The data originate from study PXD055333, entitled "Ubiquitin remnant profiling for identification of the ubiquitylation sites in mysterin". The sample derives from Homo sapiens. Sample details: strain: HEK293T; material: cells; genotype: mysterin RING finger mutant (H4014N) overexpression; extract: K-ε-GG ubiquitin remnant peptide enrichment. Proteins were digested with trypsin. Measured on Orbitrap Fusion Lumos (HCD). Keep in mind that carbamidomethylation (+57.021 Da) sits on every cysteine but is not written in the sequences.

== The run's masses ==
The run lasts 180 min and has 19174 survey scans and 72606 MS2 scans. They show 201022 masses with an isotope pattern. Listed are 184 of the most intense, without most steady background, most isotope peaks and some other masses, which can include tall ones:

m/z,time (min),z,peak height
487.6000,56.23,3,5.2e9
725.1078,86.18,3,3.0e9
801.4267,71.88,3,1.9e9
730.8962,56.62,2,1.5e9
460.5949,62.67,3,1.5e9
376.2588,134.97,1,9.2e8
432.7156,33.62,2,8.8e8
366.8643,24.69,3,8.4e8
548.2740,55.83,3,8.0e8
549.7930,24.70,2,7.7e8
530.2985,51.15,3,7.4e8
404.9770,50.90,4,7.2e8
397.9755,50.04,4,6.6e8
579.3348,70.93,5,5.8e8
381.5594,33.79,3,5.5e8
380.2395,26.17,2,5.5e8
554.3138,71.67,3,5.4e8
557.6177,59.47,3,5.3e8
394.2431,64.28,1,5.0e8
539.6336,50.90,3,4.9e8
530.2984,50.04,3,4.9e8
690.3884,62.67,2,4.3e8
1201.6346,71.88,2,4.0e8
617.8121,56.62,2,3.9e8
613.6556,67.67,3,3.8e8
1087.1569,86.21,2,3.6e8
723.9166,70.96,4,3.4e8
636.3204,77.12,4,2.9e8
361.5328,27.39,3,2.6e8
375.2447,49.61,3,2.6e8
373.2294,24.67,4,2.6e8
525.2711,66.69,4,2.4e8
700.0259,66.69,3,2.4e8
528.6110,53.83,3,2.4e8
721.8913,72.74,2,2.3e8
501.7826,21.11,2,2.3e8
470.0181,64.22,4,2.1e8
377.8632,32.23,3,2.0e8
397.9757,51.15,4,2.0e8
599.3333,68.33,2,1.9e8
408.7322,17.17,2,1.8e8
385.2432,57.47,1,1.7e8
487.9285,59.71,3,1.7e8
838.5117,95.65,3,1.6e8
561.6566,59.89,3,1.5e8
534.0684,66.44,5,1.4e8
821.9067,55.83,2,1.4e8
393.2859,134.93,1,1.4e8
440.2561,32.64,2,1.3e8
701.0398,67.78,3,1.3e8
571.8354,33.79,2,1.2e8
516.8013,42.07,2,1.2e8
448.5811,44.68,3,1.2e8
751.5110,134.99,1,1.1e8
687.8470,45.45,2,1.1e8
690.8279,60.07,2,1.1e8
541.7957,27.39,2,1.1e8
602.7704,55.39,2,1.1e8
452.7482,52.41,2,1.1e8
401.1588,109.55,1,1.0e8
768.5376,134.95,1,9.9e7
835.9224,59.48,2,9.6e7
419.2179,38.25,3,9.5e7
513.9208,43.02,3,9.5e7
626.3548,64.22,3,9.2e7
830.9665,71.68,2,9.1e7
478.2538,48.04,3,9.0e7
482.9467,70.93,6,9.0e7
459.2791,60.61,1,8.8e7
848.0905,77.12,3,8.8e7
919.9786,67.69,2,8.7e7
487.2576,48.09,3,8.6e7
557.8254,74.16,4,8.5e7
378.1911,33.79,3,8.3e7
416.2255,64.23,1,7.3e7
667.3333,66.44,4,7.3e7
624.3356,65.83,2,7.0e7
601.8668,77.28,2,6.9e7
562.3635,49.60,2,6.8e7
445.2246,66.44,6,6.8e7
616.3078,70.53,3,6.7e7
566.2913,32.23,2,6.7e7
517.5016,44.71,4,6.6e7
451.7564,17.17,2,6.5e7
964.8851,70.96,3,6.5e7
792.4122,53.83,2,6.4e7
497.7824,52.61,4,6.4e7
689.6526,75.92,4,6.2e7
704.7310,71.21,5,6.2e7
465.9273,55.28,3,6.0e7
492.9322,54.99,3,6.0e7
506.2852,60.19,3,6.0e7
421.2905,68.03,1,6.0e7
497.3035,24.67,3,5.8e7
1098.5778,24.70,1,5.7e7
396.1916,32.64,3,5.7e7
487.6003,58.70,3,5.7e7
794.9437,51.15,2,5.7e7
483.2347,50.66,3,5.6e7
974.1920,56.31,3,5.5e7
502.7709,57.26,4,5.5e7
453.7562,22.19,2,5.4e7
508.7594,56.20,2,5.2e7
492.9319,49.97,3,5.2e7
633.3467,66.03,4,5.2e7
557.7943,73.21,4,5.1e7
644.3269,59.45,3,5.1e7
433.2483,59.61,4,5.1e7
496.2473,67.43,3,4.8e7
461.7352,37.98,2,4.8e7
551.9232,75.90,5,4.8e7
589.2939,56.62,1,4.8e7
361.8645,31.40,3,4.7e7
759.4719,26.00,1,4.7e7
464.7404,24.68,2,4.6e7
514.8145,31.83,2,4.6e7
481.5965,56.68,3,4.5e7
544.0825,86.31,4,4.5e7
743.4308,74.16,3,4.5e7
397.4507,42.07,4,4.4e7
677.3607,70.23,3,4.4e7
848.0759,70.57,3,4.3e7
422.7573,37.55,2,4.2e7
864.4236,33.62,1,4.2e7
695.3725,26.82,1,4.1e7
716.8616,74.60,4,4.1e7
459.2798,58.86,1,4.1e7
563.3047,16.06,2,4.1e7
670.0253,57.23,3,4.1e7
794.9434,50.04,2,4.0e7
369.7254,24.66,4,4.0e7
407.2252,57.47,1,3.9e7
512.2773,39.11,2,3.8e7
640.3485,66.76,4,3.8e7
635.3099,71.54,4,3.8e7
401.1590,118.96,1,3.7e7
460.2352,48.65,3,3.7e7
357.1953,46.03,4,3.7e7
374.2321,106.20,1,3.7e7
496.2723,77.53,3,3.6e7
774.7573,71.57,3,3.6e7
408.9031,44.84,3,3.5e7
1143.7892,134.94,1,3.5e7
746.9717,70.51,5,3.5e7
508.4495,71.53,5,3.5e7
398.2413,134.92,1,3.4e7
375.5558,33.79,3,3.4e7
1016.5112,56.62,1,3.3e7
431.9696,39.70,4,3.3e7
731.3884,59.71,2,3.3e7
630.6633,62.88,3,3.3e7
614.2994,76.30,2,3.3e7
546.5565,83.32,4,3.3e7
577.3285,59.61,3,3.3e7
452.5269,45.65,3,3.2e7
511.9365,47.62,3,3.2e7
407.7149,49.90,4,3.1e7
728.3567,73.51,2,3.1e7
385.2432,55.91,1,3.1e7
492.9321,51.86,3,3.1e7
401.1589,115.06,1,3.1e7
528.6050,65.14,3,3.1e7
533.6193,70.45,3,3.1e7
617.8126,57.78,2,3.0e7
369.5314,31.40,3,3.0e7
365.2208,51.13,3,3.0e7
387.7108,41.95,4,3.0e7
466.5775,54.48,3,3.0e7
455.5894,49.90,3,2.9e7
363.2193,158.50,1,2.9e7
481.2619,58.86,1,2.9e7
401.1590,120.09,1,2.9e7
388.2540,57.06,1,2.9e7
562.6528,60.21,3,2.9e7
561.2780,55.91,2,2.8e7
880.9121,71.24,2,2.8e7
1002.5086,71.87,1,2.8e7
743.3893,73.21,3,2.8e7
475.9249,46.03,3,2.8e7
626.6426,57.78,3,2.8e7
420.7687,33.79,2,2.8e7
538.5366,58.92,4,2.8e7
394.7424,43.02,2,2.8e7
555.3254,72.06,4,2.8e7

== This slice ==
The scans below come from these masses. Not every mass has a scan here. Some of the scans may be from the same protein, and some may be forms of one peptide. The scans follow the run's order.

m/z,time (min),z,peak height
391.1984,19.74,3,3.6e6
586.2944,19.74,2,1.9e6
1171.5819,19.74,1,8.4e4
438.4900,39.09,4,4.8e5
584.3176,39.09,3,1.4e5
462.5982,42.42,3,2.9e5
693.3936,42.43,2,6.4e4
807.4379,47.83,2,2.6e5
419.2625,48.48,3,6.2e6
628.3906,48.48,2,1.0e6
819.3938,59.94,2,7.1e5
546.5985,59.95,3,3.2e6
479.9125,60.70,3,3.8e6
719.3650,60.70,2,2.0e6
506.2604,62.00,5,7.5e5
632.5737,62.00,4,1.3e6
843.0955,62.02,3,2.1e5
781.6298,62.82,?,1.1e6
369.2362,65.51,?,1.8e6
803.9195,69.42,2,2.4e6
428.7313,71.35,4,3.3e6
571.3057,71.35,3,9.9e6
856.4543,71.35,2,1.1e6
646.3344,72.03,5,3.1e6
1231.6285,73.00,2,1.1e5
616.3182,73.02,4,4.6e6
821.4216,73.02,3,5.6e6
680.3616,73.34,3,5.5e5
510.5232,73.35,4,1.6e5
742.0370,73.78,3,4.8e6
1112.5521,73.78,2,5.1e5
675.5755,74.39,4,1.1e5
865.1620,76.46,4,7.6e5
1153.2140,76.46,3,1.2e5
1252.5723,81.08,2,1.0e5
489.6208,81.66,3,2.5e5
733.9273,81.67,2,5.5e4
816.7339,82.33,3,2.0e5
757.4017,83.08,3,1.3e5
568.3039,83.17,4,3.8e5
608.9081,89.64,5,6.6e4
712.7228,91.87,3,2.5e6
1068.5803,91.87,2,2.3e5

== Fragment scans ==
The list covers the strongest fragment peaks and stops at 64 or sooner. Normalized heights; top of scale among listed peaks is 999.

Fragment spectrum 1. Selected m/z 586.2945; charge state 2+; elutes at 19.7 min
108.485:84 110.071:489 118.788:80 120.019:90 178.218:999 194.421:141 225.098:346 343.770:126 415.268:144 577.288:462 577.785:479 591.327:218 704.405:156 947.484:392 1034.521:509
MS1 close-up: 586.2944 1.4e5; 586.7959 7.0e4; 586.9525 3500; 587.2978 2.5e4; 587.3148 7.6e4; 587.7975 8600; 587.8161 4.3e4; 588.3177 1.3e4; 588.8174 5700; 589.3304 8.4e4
Sequence: HSQDLSSK(gg)R
Chance of being right: 0.99
Close rivals: n/a
Protein: E3 ubiquitin-protein ligase RNF213 (RNF213, Q63HN8)
Peak assignments:
1034.521: y8
110.071: immonium H
577.785: precursor-NH3++
577.288: precursor-H2O++
947.484: y7
225.098: b2
704.405: y5

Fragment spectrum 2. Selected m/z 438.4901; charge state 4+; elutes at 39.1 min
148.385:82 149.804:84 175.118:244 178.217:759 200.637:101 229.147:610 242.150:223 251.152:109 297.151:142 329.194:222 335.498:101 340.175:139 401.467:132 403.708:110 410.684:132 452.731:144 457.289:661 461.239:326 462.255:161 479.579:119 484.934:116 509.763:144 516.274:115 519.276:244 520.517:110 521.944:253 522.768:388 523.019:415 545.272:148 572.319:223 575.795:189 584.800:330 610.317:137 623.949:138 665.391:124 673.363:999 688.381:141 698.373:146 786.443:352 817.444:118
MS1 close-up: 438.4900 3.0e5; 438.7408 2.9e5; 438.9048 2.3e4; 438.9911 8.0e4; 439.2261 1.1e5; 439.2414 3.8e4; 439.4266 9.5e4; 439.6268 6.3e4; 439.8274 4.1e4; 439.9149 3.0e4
Sequence: LQK(gg)VMNHITDGPRK
Chance of being right: 0.99
Close rivals: n/a
Protein: E3 ubiquitin-protein ligase RNF213 (RNF213, Q63HN8)
Peak assignments:
673.363: y6
457.289: y4
229.147: y4++
786.443: y7
584.800: y10++
519.276: y9++
242.150: b2
572.319: y5
575.795: y10-H2O++
462.255: y8++
251.152: HI internal
200.637: y3++

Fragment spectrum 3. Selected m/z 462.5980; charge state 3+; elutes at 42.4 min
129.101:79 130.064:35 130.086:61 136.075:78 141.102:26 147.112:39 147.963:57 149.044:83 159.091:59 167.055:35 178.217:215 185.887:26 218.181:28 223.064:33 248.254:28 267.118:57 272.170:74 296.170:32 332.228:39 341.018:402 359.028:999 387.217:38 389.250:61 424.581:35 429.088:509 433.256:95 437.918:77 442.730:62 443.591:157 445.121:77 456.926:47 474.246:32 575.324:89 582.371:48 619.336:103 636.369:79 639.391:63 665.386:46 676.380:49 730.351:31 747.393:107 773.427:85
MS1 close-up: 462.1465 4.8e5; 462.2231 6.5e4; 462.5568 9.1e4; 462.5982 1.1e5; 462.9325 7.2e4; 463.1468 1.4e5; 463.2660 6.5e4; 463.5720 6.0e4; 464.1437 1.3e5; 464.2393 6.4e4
Sequence: RYLWQHLK(gg)K
Chance of being right: 0.98
Close rivals: n/a
Protein: E3 ubiquitin-protein ligase RNF213 (RNF213, Q63HN8)
Peak assignments:
747.393: b5
619.336: b4
433.256: b3
129.101: y1-H2O
136.075: immonium Y
639.391: y4
442.730: b6++
130.086: y1-NH3
389.250: y2
159.091: immonium W
456.926: precursor-NH3+++
147.112: y1

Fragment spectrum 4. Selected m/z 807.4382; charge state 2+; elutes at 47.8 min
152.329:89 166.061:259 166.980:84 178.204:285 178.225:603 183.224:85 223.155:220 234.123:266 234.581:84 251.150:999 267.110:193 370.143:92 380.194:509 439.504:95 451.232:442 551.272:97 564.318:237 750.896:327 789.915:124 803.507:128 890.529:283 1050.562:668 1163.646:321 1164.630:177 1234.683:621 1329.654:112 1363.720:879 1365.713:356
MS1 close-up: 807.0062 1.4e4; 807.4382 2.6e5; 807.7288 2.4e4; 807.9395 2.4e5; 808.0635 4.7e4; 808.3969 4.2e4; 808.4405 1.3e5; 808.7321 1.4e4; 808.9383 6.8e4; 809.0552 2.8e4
Sequence: LHEAICSSTK(gg)LLK
Chance of being right: 0.60
Close rivals: LHEAICSSTKLLK(gg) (confidence 0.40)
Same sequence; the site is what is uncertain.
Protein: E3 ubiquitin-protein ligase RNF213 (RNF213, Q63HN8)
Peak assignments for the leading candidate:
251.150: b2
1363.720: y11
1050.562: y8
1234.683: y10
380.194: b3
451.232: b4
750.896: y12++
1163.646: y9
890.529: y7
564.318: b5
223.155: a2
267.110: HE internal
803.507: y6

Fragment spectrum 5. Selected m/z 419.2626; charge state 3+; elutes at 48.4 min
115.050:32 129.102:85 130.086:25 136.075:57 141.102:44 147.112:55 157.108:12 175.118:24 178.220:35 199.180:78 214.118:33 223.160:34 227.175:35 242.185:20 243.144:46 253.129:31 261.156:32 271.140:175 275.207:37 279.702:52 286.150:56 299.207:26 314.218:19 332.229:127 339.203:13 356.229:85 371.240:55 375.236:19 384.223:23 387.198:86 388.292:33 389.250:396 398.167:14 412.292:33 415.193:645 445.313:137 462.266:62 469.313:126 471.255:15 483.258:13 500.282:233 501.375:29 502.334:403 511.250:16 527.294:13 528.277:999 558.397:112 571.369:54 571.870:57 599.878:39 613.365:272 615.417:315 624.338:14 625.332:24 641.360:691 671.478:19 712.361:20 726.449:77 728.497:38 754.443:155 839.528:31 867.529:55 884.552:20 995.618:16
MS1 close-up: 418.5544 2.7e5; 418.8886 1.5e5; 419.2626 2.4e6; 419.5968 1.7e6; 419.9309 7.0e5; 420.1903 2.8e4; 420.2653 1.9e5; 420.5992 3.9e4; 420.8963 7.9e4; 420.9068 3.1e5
Sequence: REELLLLK(gg)K
Chance of being right: 0.99
Close rivals: n/a
Protein: E3 ubiquitin-protein ligase RNF213 (RNF213, Q63HN8)
Peak assignments:
528.277: b4
641.360: b5
415.193: b3
502.334: y3
389.250: y2
615.417: y4
613.365: a5
500.282: a4
754.443: b6
469.313: LLK(gg) internal
387.198: a3
129.102: y1-H2O
356.229: LK(gg) internal
199.180: LL-CO internal
726.449: a6
286.150: b2
867.529: b7
371.240: y2-H2O
147.112: y1
728.497: y5
227.175: LL internal
839.528: a7
130.086: y1-NH3
511.250: b4-NH3
398.167: b3-NH3
624.338: b5-NH3

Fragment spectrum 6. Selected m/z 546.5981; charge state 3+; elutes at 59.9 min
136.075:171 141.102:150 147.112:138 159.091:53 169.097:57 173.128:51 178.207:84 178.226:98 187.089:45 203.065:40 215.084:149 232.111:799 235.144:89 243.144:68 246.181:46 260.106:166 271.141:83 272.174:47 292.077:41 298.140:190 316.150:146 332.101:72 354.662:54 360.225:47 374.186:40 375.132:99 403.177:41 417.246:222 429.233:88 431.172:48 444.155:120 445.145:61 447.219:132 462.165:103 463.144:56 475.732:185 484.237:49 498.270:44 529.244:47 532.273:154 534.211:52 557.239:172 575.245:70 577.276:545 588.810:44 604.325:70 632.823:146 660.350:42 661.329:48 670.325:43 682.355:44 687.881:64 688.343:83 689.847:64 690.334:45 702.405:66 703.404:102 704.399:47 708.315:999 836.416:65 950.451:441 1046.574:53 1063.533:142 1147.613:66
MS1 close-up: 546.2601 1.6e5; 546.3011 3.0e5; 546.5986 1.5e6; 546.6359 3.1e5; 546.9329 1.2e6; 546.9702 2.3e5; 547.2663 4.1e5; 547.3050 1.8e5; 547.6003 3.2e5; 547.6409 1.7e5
Sequence: CVDSLLK(gg)MCGNVK
Chance of being right: 0.99
Close rivals: n/a
Protein: E3 ubiquitin-protein ligase RNF213 (RNF213, Q63HN8)
Peak assignments:
708.315: y6
232.111: a2
577.276: y5
950.451: y7
417.246: y4
298.140: DSL-H2O internal
475.732: y7++
557.239: b5-H2O
260.106: b2
532.273: y8++
316.150: DSL internal
1063.533: y8
147.112: y1
444.155: b4-H2O
462.165: b4
375.132: b3
429.233: DSLL internal
271.141: GNV internal
688.343: b6
332.101: CGN internal
575.245: b5
689.847: y11++
463.144: MCGN internal
354.662: y6++
431.172: CGNV internal
360.225: y3
246.181: y2
588.810: y9++
670.325: b6-H2O
292.077: MC internal
203.065: DS internal
374.186: K(gg)M internal

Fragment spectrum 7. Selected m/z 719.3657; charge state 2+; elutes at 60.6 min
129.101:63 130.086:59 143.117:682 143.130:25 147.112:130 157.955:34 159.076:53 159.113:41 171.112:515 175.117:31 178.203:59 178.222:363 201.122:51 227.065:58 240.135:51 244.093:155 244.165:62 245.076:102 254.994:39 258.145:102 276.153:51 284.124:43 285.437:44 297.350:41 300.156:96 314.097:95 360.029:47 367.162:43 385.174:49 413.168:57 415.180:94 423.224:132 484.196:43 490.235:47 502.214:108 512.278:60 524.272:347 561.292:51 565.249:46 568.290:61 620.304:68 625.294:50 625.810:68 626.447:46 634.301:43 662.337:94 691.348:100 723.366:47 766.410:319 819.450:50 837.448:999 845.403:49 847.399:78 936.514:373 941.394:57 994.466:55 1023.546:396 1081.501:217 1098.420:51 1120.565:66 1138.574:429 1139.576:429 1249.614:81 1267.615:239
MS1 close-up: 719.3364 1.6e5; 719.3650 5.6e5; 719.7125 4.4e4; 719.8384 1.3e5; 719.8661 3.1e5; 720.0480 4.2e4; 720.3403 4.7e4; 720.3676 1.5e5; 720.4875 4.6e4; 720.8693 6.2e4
Sequence: GLEDSVAK(gg)TFEK
Chance of being right: 0.99
Close rivals: n/a
Protein: E3 ubiquitin-protein ligase RNF213 (RNF213, Q63HN8)
Peak assignments:
837.448: y6
143.117: a2
171.112: b2
1139.576: y9 iso1
1138.574: y9
1023.546: y8
936.514: y7
524.272: y4
766.410: y5
1267.615: y10
423.224: y3
147.112: y1
502.214: b5
258.145: y2-H2O
245.076: ED internal
300.156: b3
415.180: b4
1249.614: y10-H2O
620.304: K(gg)TFE internal
1120.565: y9-H2O
129.101: y1-H2O
512.278: y8++
130.086: y1-NH3
227.065: ED-H2O internal
276.153: y2

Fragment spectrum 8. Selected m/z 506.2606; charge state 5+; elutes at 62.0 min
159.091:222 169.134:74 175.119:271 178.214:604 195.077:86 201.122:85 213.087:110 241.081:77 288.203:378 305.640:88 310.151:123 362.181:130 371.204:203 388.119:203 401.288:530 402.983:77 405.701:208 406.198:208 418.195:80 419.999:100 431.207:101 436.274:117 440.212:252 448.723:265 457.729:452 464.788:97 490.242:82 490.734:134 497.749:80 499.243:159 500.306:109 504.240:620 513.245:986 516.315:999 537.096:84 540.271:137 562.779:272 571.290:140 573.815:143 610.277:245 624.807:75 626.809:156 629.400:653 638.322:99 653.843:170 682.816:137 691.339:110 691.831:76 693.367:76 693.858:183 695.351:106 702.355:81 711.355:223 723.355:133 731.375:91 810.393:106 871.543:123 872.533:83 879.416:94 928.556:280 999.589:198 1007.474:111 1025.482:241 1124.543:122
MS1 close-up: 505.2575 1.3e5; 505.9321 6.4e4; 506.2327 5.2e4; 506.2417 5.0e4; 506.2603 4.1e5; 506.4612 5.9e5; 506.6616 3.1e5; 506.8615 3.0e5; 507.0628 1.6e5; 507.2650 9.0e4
Sequence: ATHYHLSSQVQEM(ox)AGK(gg)IDLLR
Chance of being right: 0.99
Close rivals: n/a
Protein: E3 ubiquitin-protein ligase RNF213 (RNF213, Q63HN8)
Peak assignments:
516.315: y4
513.245: b9++
629.400: y5
504.240: b9-H2O++
401.288: y3
288.203: y2
928.556: y7
562.779: b10++
175.119: y1
440.212: b8-H2O++
610.277: b5
1025.482: b9
405.701: b7++
371.204: AGK(gg) internal
999.589: y8
693.858: y11-NH3++
626.809: b11++
573.815: y9++
682.816: b12-NH3++
723.355: b6
362.181: b6++
871.543: y6
310.151: b3
1124.543: b10
436.274: y6++
1007.474: b9-H2O
691.339: b12++
500.306: y8++
810.393: b7
464.788: y7++
879.416: b8-H2O
305.640: b5++
201.122: LS internal
693.367: y11-H2O++

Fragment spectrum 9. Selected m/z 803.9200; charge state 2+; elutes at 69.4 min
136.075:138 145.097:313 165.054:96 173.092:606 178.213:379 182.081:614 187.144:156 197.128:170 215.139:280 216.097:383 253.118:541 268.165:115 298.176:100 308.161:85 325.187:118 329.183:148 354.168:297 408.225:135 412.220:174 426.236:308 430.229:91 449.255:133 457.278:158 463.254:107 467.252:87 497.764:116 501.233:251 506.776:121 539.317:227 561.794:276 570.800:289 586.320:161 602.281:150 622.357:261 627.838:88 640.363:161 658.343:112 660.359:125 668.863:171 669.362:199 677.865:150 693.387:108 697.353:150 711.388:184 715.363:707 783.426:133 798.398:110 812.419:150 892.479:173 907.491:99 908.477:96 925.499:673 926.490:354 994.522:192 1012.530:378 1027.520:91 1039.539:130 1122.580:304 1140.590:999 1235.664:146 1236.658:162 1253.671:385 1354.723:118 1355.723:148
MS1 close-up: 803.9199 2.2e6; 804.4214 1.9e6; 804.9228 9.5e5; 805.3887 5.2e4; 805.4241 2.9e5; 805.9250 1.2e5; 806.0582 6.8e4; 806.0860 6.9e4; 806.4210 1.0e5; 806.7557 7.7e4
Sequence: LTK(gg)EEPLSQITAY
Chance of being right: 0.99
Close rivals: n/a
Protein: E3 ubiquitin-protein ligase RNF213 (RNF213, Q63HN8)
Peak assignments:
1140.590: b9
715.363: b5
925.499: b7
182.081: y1
173.092: TA internal
253.118: y2
1253.671: b10
216.097: SQ internal
1012.530: b8
145.097: TA-CO internal
426.236: PLSQ internal
1122.580: b9-H2O
354.168: y3
570.800: b9++
215.139: b2
561.794: b9-H2O++
501.233: K(gg)EE internal
539.317: PLSQI internal
669.362: b11-H2O++ iso1
994.522: b8-H2O
892.479: y8
668.863: b11-H2O++
197.128: b2-H2O
1236.658: b10-NH3
640.363: PLSQIT internal
586.320: b4
457.278: b3
187.144: a2
677.865: b11++
602.281: TK(gg)EE internal
697.353: b5-H2O
812.419: b6
329.183: LSQ internal
1355.723: b11 iso1
1235.664: b10-H2O
136.075: immonium Y
506.776: b8++
1354.723: b11
497.764: b8-H2O++
463.254: b7++
298.176: PLS internal
907.491: b7-H2O
908.477: b7-NH3
430.229: SQIT internal
467.252: y4

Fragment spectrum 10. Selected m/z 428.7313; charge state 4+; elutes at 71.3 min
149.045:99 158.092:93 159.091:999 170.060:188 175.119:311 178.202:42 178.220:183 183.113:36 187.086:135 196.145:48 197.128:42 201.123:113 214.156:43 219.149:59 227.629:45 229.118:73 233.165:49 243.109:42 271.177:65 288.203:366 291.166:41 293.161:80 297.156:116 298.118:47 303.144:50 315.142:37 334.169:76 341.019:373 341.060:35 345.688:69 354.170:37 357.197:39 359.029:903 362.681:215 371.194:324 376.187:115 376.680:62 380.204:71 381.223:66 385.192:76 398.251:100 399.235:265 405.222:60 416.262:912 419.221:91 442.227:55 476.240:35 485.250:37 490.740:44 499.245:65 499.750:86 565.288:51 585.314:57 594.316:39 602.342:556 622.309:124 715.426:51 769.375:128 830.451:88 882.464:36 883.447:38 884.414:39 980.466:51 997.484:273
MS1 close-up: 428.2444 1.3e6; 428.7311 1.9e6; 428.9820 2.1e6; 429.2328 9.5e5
Sequence: HK(gg)NQFLDIWQLR
Chance of being right: 0.99
Close rivals: n/a
Protein: E3 ubiquitin-protein ligase RNF213 (RNF213, Q63HN8)
Peak assignments:
159.091: immonium W
416.262: y3
602.342: y4
288.203: y2
175.119: y1
997.484: b7
399.235: y3-NH3
769.375: b5
622.309: b4
376.187: b5-H2O++
201.123: LD-CO internal
398.251: y3-H2O
158.092: y1-NH3
830.451: y6
293.161: y4-NH3++
385.192: b5++
229.118: LD internal
380.204: b2
499.245: b7++
271.177: y2-NH3
376.680: b5-NH3++
585.314: y4-NH3
980.466: b7-NH3
715.426: y5
303.144: b4-NH3++
243.109: NQ internal
594.316: a4
485.250: K(gg)NQ internal
882.464: b6
476.240: b3-H2O

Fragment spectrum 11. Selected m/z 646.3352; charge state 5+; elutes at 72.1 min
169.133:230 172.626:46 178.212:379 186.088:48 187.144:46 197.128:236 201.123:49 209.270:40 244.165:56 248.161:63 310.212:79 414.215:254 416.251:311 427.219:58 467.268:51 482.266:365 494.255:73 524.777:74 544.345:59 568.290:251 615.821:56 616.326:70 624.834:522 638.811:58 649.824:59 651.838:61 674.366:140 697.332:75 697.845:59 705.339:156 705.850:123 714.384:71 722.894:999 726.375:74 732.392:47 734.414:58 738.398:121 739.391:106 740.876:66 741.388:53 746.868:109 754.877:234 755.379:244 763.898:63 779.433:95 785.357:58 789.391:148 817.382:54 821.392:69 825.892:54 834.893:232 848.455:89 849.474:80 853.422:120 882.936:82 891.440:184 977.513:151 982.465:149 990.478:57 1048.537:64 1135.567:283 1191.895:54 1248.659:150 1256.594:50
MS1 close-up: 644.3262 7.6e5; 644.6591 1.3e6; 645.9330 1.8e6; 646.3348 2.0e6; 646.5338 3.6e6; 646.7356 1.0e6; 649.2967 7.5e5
Sequence: no confident match

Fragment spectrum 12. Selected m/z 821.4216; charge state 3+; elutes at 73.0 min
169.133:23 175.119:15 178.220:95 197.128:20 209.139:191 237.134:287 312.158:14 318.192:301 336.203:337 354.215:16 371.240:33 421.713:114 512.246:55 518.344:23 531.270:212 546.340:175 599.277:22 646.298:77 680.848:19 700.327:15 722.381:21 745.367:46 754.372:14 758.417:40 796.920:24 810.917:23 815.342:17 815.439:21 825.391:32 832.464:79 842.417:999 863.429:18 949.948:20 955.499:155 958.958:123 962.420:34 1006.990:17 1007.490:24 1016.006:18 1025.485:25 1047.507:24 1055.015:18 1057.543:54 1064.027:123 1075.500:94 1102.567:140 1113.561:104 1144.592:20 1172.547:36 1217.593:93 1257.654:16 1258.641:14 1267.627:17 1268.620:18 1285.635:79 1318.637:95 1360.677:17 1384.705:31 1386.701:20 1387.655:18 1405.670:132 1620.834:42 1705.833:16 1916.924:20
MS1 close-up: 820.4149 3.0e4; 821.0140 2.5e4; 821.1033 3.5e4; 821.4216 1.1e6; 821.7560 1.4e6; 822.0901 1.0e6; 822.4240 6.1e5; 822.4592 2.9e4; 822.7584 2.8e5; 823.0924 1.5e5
Sequence: HVVPLPDGK(gg)STDFLPVDCPVR
Chance of being right: 0.99
Close rivals: n/a
Protein: E3 ubiquitin-protein ligase RNF213 (RNF213, Q63HN8)
Peak assignments:
842.417: y7
336.203: b3
318.192: b3-H2O
237.134: b2
531.270: y4
209.139: a2
546.340: b5
955.499: y8
1102.567: y9
1405.670: y12
958.958: y16++
1064.027: y18++
421.713: y7++
1113.561: y19++
1318.637: y11
1217.593: y10
646.298: y5
512.246: PDGK(gg) internal
745.367: y6
1620.834: b14
758.417: b7
371.240: y3
825.391: y7-NH3
1007.490: y17-NH3++ iso1
518.344: a5
810.917: b14++
169.133: VP-CO internal
599.277: PDGK(gg)S internal
722.381: PLPDGK(gg) internal
815.439: b8
1144.592: b10
197.128: VP internal
1916.924: y16
949.948: y16-H2O++
680.848: b12++
1055.015: y18-H2O++
1387.655: y12-H2O
1006.990: y17-NH3++
1360.677: b12
354.215: y3-NH3
175.119: y1
700.327: PDGK(gg)ST internal
754.372: b13++

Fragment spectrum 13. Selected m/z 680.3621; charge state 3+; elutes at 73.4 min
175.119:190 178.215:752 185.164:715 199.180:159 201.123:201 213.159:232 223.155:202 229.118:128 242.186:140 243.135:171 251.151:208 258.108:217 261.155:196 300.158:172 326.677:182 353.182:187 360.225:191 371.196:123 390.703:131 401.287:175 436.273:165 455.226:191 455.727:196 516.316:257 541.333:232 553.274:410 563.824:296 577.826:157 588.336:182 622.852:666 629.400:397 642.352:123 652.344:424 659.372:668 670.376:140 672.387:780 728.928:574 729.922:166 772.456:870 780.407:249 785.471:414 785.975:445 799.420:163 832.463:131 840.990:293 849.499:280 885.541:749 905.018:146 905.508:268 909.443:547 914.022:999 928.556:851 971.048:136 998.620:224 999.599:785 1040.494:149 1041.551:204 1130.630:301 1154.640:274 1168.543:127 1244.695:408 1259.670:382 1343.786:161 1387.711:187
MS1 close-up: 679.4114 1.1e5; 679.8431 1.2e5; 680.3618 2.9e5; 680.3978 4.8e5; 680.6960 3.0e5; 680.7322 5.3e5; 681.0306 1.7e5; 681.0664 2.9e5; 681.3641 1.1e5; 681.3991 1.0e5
Against scan 8, this peptide measures about 488.20 Da lighter. The peaks in common include that scan's y1, y3, y4, y5, y6++, y7 and y8.
Sequence: HLSSQVQEMAGK(gg)IDLLR
Chance of being right: 0.99
Close rivals: n/a
Protein: E3 ubiquitin-protein ligase RNF213 (RNF213, Q63HN8)
Peak assignments:
928.556: y7
999.599: y8
909.443: b8
652.344: b6
553.274: b5
629.400: y5
1259.670: y10
1130.630: y9
516.316: y4
780.407: b7
251.151: b2
223.155: a2
455.727: b8++ iso1
455.226: b8++
175.119: y1
326.677: b6++
401.287: y3
436.273: y6++
799.420: y13-NH3++
1040.494: b9
390.703: b7++
1168.543: b11

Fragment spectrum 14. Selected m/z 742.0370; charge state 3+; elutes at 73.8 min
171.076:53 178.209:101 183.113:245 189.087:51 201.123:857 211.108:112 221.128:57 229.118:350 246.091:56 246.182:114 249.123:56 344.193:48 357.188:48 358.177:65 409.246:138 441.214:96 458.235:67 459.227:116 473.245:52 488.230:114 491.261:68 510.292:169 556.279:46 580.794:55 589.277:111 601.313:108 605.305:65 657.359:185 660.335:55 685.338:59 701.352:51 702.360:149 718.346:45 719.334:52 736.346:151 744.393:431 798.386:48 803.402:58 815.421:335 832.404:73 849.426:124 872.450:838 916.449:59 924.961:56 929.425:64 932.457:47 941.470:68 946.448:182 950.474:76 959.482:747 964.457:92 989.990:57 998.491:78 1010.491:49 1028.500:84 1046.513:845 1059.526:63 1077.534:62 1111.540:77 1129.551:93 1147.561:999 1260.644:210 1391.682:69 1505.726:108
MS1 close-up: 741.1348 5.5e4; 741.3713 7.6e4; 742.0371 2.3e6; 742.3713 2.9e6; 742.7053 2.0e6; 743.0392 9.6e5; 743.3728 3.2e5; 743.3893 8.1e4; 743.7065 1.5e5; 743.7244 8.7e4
Sequence: EVFTK(gg)NMLTSSGASFTYVK
Chance of being right: 0.99
Close rivals: n/a
Protein: E3 ubiquitin-protein ligase RNF213 (RNF213, Q63HN8)
Peak assignments:
1147.561: y11
201.123: a2
1046.513: y10
872.450: y8
959.482: y9
744.393: y6
229.118: b2
815.421: y7
1260.644: y12
657.359: y5
946.448: b7-H2O
510.292: y4
409.246: y3
459.227: b4-H2O
488.230: K(gg)NM internal
246.182: y2
211.108: b2-H2O
589.277: TK(gg)NM internal
601.313: K(gg)NML internal
1505.726: y14
1129.551: y11-H2O
964.457: b7
1028.500: y10-H2O
998.491: y17++
1391.682: y13
491.261: FTK(gg) internal
941.470: y9-H2O
458.235: TK(gg)N internal
358.177: b3-H2O
605.305: FTK(gg)N internal
1059.526: b8-H2O
1077.534: b8
916.449: y16-NH3++
989.990: y17-NH3++
221.128: FT-CO internal
246.091: NM internal
249.123: FT internal
924.961: y16++
580.794: b9-H2O++
171.076: TS-H2O internal
189.087: TS internal
344.193: TK(gg) internal
357.188: K(gg)N internal

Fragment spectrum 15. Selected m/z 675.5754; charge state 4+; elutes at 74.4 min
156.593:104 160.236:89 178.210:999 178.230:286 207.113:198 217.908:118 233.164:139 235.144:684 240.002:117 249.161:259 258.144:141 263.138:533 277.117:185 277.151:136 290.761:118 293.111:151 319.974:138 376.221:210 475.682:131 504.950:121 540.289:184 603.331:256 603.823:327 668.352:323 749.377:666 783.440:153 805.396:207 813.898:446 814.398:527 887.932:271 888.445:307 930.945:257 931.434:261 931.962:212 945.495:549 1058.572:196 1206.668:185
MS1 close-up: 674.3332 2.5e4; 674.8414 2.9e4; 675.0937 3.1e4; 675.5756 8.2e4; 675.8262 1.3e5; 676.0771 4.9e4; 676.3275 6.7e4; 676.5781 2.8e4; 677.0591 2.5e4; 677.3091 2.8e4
Sequence: YVIYNGESFEYEFIYK(gg)HQQK
Chance of being right: 0.90
Close rivals: n/a
Protein: E3 ubiquitin-protein ligase RNF213 (RNF213, Q63HN8)
Peak assignments:
235.144: a2
749.377: y10++
945.495: y6
263.138: b2
814.398: y11++ iso1
813.898: y11++
930.945: y13++
376.221: b3
1058.572: y7
277.117: FE internal
540.289: y4
293.111: EY internal
258.144: y2-NH3

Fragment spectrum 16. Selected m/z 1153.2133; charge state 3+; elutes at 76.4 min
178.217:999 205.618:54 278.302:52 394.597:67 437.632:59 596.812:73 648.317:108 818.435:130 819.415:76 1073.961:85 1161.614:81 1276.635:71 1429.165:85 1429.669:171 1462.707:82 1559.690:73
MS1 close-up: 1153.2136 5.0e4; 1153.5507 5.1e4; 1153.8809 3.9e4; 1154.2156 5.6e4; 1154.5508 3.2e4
Sequence: LTKEEPLSQITAYCNSCWDTK(gg)GLEDSVAK
Chance of being right: 0.90
Close rivals: n/a
Protein: E3 ubiquitin-protein ligase RNF213 (RNF213, Q63HN8)
Peak assignments:
1429.669: y24++ iso1
818.435: y8
648.317: y6
1073.961: y17++
1429.165: y24++
1462.707: y12
1161.614: y10
1276.635: y11

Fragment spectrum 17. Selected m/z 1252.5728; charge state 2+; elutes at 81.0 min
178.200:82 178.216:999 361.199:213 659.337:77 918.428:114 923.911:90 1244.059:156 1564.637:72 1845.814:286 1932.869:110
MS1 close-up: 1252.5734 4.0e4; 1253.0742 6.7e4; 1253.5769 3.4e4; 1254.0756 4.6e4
Sequence: EK(gg)SLSPQDEQCAVEEALDWR
Chance of being right: 0.60
Close rivals: something else (confidence 0.40)
Protein: E3 ubiquitin-protein ligase RNF213 (RNF213, Q63HN8), if the peptide is right
Peak assignments:
1845.814: y15
361.199: y2
1244.059: precursor-NH3++
918.428: y7
659.337: b5

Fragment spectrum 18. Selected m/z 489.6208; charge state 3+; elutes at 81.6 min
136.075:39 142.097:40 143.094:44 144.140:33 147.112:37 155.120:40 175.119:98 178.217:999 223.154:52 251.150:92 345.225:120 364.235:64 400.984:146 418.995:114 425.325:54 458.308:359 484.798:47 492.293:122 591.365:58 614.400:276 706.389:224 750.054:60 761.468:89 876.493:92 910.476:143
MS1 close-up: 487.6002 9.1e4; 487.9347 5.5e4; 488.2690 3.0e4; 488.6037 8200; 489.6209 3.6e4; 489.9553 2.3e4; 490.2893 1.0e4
Sequence: HLIQVDFGVLAVR
Chance of being right: 0.99
Close rivals: n/a
Protein: E3 ubiquitin-protein ligase RNF213 (RNF213, Q63HN8)
Peak assignments:
458.308: y4
614.400: y6
706.389: b6
910.476: b8
492.293: b4
345.225: y3
175.119: y1
251.150: b2
876.493: y8
761.468: y7
364.235: b3
591.365: b5
223.154: a2

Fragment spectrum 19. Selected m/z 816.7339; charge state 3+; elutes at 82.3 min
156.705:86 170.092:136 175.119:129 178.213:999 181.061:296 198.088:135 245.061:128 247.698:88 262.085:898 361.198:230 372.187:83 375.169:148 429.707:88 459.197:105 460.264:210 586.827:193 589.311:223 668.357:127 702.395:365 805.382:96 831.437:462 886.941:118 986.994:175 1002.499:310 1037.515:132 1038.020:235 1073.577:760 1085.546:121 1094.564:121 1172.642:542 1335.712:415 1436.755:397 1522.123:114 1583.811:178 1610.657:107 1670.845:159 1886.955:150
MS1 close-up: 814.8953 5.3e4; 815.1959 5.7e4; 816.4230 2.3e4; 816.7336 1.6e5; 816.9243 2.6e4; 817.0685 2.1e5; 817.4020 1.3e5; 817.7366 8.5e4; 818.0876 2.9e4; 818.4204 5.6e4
Sequence: NM(ox)LTSSGASFTYVK(gg)EIEVWR
Chance of being right: 0.99
Close rivals: n/a
Protein: E3 ubiquitin-protein ligase RNF213 (RNF213, Q63HN8)
Peak assignments:
262.085: b2
1073.577: y7
1172.642: y8
831.437: y6
1335.712: y9
1436.755: y10
702.395: y5
1038.020: y17++ iso1
361.198: y2
589.311: y4
460.264: y3
586.827: y8++
1583.811: y11
986.994: y16++
1670.845: y12
375.169: b3
198.088: b2-CH4SO
1037.515: y17++
175.119: y1
245.061: b2-NH3
668.357: y9++
1085.546: y18-NH3++
459.197: b4-NH3
372.187: K(gg)E internal

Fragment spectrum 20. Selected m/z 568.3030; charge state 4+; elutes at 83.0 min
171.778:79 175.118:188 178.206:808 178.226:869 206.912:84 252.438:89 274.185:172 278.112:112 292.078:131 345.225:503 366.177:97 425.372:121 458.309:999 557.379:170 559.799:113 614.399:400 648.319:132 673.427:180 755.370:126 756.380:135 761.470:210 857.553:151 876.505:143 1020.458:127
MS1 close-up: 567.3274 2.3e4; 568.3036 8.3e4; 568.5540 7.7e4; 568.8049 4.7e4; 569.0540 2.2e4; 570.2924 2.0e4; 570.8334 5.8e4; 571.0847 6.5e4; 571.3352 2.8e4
Compared with scan 18, this peptide measures about 803.34 Da heavier. Shared peaks include scan 18's y1, y3, y4, y6, y7 and y8.
Sequence: MCGNVK(gg)HLIQVDFGVLAVR
Chance of being right: 0.99
Close rivals: n/a
Protein: E3 ubiquitin-protein ligase RNF213 (RNF213, Q63HN8)
Peak assignments:
458.309: y4
345.225: y3
614.399: y6
761.470: y7
175.118: y1
274.185: y2
557.379: y5
876.505: y8
648.319: b10++
292.078: b2
755.370: b12++

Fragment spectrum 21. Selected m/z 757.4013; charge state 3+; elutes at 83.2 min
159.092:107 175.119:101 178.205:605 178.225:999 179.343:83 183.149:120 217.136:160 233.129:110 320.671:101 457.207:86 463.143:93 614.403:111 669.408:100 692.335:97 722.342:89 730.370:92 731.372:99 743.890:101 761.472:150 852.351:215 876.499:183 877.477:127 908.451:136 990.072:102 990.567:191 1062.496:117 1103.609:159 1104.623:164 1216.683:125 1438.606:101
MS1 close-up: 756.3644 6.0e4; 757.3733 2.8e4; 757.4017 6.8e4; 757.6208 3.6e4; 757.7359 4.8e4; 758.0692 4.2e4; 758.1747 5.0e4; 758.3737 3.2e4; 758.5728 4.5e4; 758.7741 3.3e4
The same neutral mass as scan 20, at another charge and at about the same time. Shared peaks include that scan's y1, y6, y7 and y8.
Sequence: MCGNVK(gg)HLIQVDFGVLAVR
Chance of being right: 0.90
Close rivals: n/a
Protein: E3 ubiquitin-protein ligase RNF213 (RNF213, Q63HN8)
Peak assignments:
990.567: y17++ iso1
876.499: y8
1103.609: y10
761.472: y7
1216.683: y11
614.403: y6
990.072: y17++
175.119: y1
463.143: b4

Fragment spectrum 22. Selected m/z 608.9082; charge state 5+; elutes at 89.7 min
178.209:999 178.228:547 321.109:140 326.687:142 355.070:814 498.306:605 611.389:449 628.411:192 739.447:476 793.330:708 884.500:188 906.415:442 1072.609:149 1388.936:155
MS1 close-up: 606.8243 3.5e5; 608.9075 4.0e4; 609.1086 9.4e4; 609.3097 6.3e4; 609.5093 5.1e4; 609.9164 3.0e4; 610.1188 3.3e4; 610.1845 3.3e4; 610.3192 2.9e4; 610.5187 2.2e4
Sequence: RLVEIQFPAEHGWK(gg)ESLLGDMEWR
Chance of being right: 0.60
Close rivals: something else (confidence 0.40)
Protein: E3 ubiquitin-protein ligase RNF213 (RNF213, Q63HN8), if the peptide is right
Peak assignments:
793.330: y6
498.306: b4
739.447: b6
611.389: b5
906.415: y7

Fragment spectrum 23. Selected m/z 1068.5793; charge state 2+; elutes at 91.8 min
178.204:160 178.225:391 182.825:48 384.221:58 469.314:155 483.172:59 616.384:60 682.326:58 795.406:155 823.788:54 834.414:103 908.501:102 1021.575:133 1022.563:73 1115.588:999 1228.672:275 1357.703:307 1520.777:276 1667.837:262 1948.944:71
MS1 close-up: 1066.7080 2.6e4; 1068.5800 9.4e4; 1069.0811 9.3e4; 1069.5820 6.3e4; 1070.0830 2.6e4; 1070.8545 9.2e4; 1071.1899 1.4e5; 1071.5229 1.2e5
Sequence: LLK(gg)FYELPALSAEIVCR
Chance of being right: 0.90
Close rivals: n/a
Protein: E3 ubiquitin-protein ligase RNF213 (RNF213, Q63HN8)
Peak assignments:
1115.588: y10
1357.703: y12
1520.777: y13
1228.672: y11
1667.837: y14
469.314: b3
1021.575: b7
834.414: y7
908.501: b6
616.384: b4

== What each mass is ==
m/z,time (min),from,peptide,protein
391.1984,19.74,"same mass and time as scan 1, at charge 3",HSQDLSSK(gg)R,RNF213
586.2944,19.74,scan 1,HSQDLSSK(gg)R,RNF213
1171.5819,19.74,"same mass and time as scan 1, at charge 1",HSQDLSSK(gg)R,RNF213
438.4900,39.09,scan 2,LQK(gg)VMNHITDGPRK,RNF213
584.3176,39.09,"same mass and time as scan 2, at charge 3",LQK(gg)VMNHITDGPRK,RNF213
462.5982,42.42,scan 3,RYLWQHLK(gg)K,RNF213
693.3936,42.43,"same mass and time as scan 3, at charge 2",RYLWQHLK(gg)K,RNF213
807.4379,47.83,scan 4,LHEAICSSTK(gg)LLK (site uncertain),RNF213
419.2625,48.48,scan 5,REELLLLK(gg)K,RNF213
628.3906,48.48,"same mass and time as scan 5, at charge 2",REELLLLK(gg)K,RNF213
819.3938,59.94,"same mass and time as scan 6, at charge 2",CVDSLLK(gg)MCGNVK,RNF213
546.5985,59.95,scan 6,CVDSLLK(gg)MCGNVK,RNF213
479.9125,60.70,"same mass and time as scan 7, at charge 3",GLEDSVAK(gg)TFEK,RNF213
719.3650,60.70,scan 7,GLEDSVAK(gg)TFEK,RNF213
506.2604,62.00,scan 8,ATHYHLSSQVQEM(ox)AGK(gg)IDLLR,RNF213
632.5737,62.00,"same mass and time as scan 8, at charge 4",ATHYHLSSQVQEM(ox)AGK(gg)IDLLR,RNF213
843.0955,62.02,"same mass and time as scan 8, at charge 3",ATHYHLSSQVQEM(ox)AGK(gg)IDLLR,RNF213
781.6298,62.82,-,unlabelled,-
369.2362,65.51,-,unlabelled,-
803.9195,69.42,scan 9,LTK(gg)EEPLSQITAY,RNF213
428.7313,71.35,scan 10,HK(gg)NQFLDIWQLR,RNF213
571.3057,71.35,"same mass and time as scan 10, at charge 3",HK(gg)NQFLDIWQLR,RNF213
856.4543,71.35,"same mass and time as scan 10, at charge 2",HK(gg)NQFLDIWQLR,RNF213
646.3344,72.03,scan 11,unlabelled,-
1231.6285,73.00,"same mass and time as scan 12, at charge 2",HVVPLPDGK(gg)STDFLPVDCPVR,RNF213
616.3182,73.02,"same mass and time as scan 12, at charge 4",HVVPLPDGK(gg)STDFLPVDCPVR,RNF213
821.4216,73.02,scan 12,HVVPLPDGK(gg)STDFLPVDCPVR,RNF213
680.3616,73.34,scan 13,HLSSQVQEMAGK(gg)IDLLR,RNF213
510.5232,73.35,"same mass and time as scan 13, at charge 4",HLSSQVQEMAGK(gg)IDLLR,RNF213
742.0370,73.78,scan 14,EVFTK(gg)NMLTSSGASFTYVK,RNF213
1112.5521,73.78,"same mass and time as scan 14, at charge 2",EVFTK(gg)NMLTSSGASFTYVK,RNF213
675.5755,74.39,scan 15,YVIYNGESFEYEFIYK(gg)HQQK,RNF213
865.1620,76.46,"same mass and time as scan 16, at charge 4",LTKEEPLSQITAYCNSCWDTK(gg)GLEDSVAK,RNF213
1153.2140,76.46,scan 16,LTKEEPLSQITAYCNSCWDTK(gg)GLEDSVAK,RNF213
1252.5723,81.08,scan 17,EK(gg)SLSPQDEQCAVEEALDWR (uncertain),"RNF213, if the peptide is right"
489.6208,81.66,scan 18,HLIQVDFGVLAVR,RNF213
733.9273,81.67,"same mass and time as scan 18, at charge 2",HLIQVDFGVLAVR,RNF213
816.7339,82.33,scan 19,NM(ox)LTSSGASFTYVK(gg)EIEVWR,RNF213
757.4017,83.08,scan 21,MCGNVK(gg)HLIQVDFGVLAVR,RNF213
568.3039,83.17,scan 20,MCGNVK(gg)HLIQVDFGVLAVR,RNF213
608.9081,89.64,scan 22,RLVEIQFPAEHGWK(gg)ESLLGDMEWR (uncertain),"RNF213, if the peptide is right"
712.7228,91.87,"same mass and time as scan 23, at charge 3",LLK(gg)FYELPALSAEIVCR,RNF213
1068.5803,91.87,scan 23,LLK(gg)FYELPALSAEIVCR,RNF213

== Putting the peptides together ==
- Scans 1, 2, 3, 4, 5, 6, 7, 8, 9, 10, 12, 13, 14, 15, 16, 18, 19, 20, 21 and 23: 19 peptides of E3 ubiquitin-protein ligase RNF213 (RNF213, Q63HN8). These scans cover residues 452-471, 507-520, 588-617, 851-877, 916-940, 965-997, 1112-1123, 1144-1152, 1156-1190 and 1208-1228 of its 5207 residues. Scans 17 and 22 may belong here too.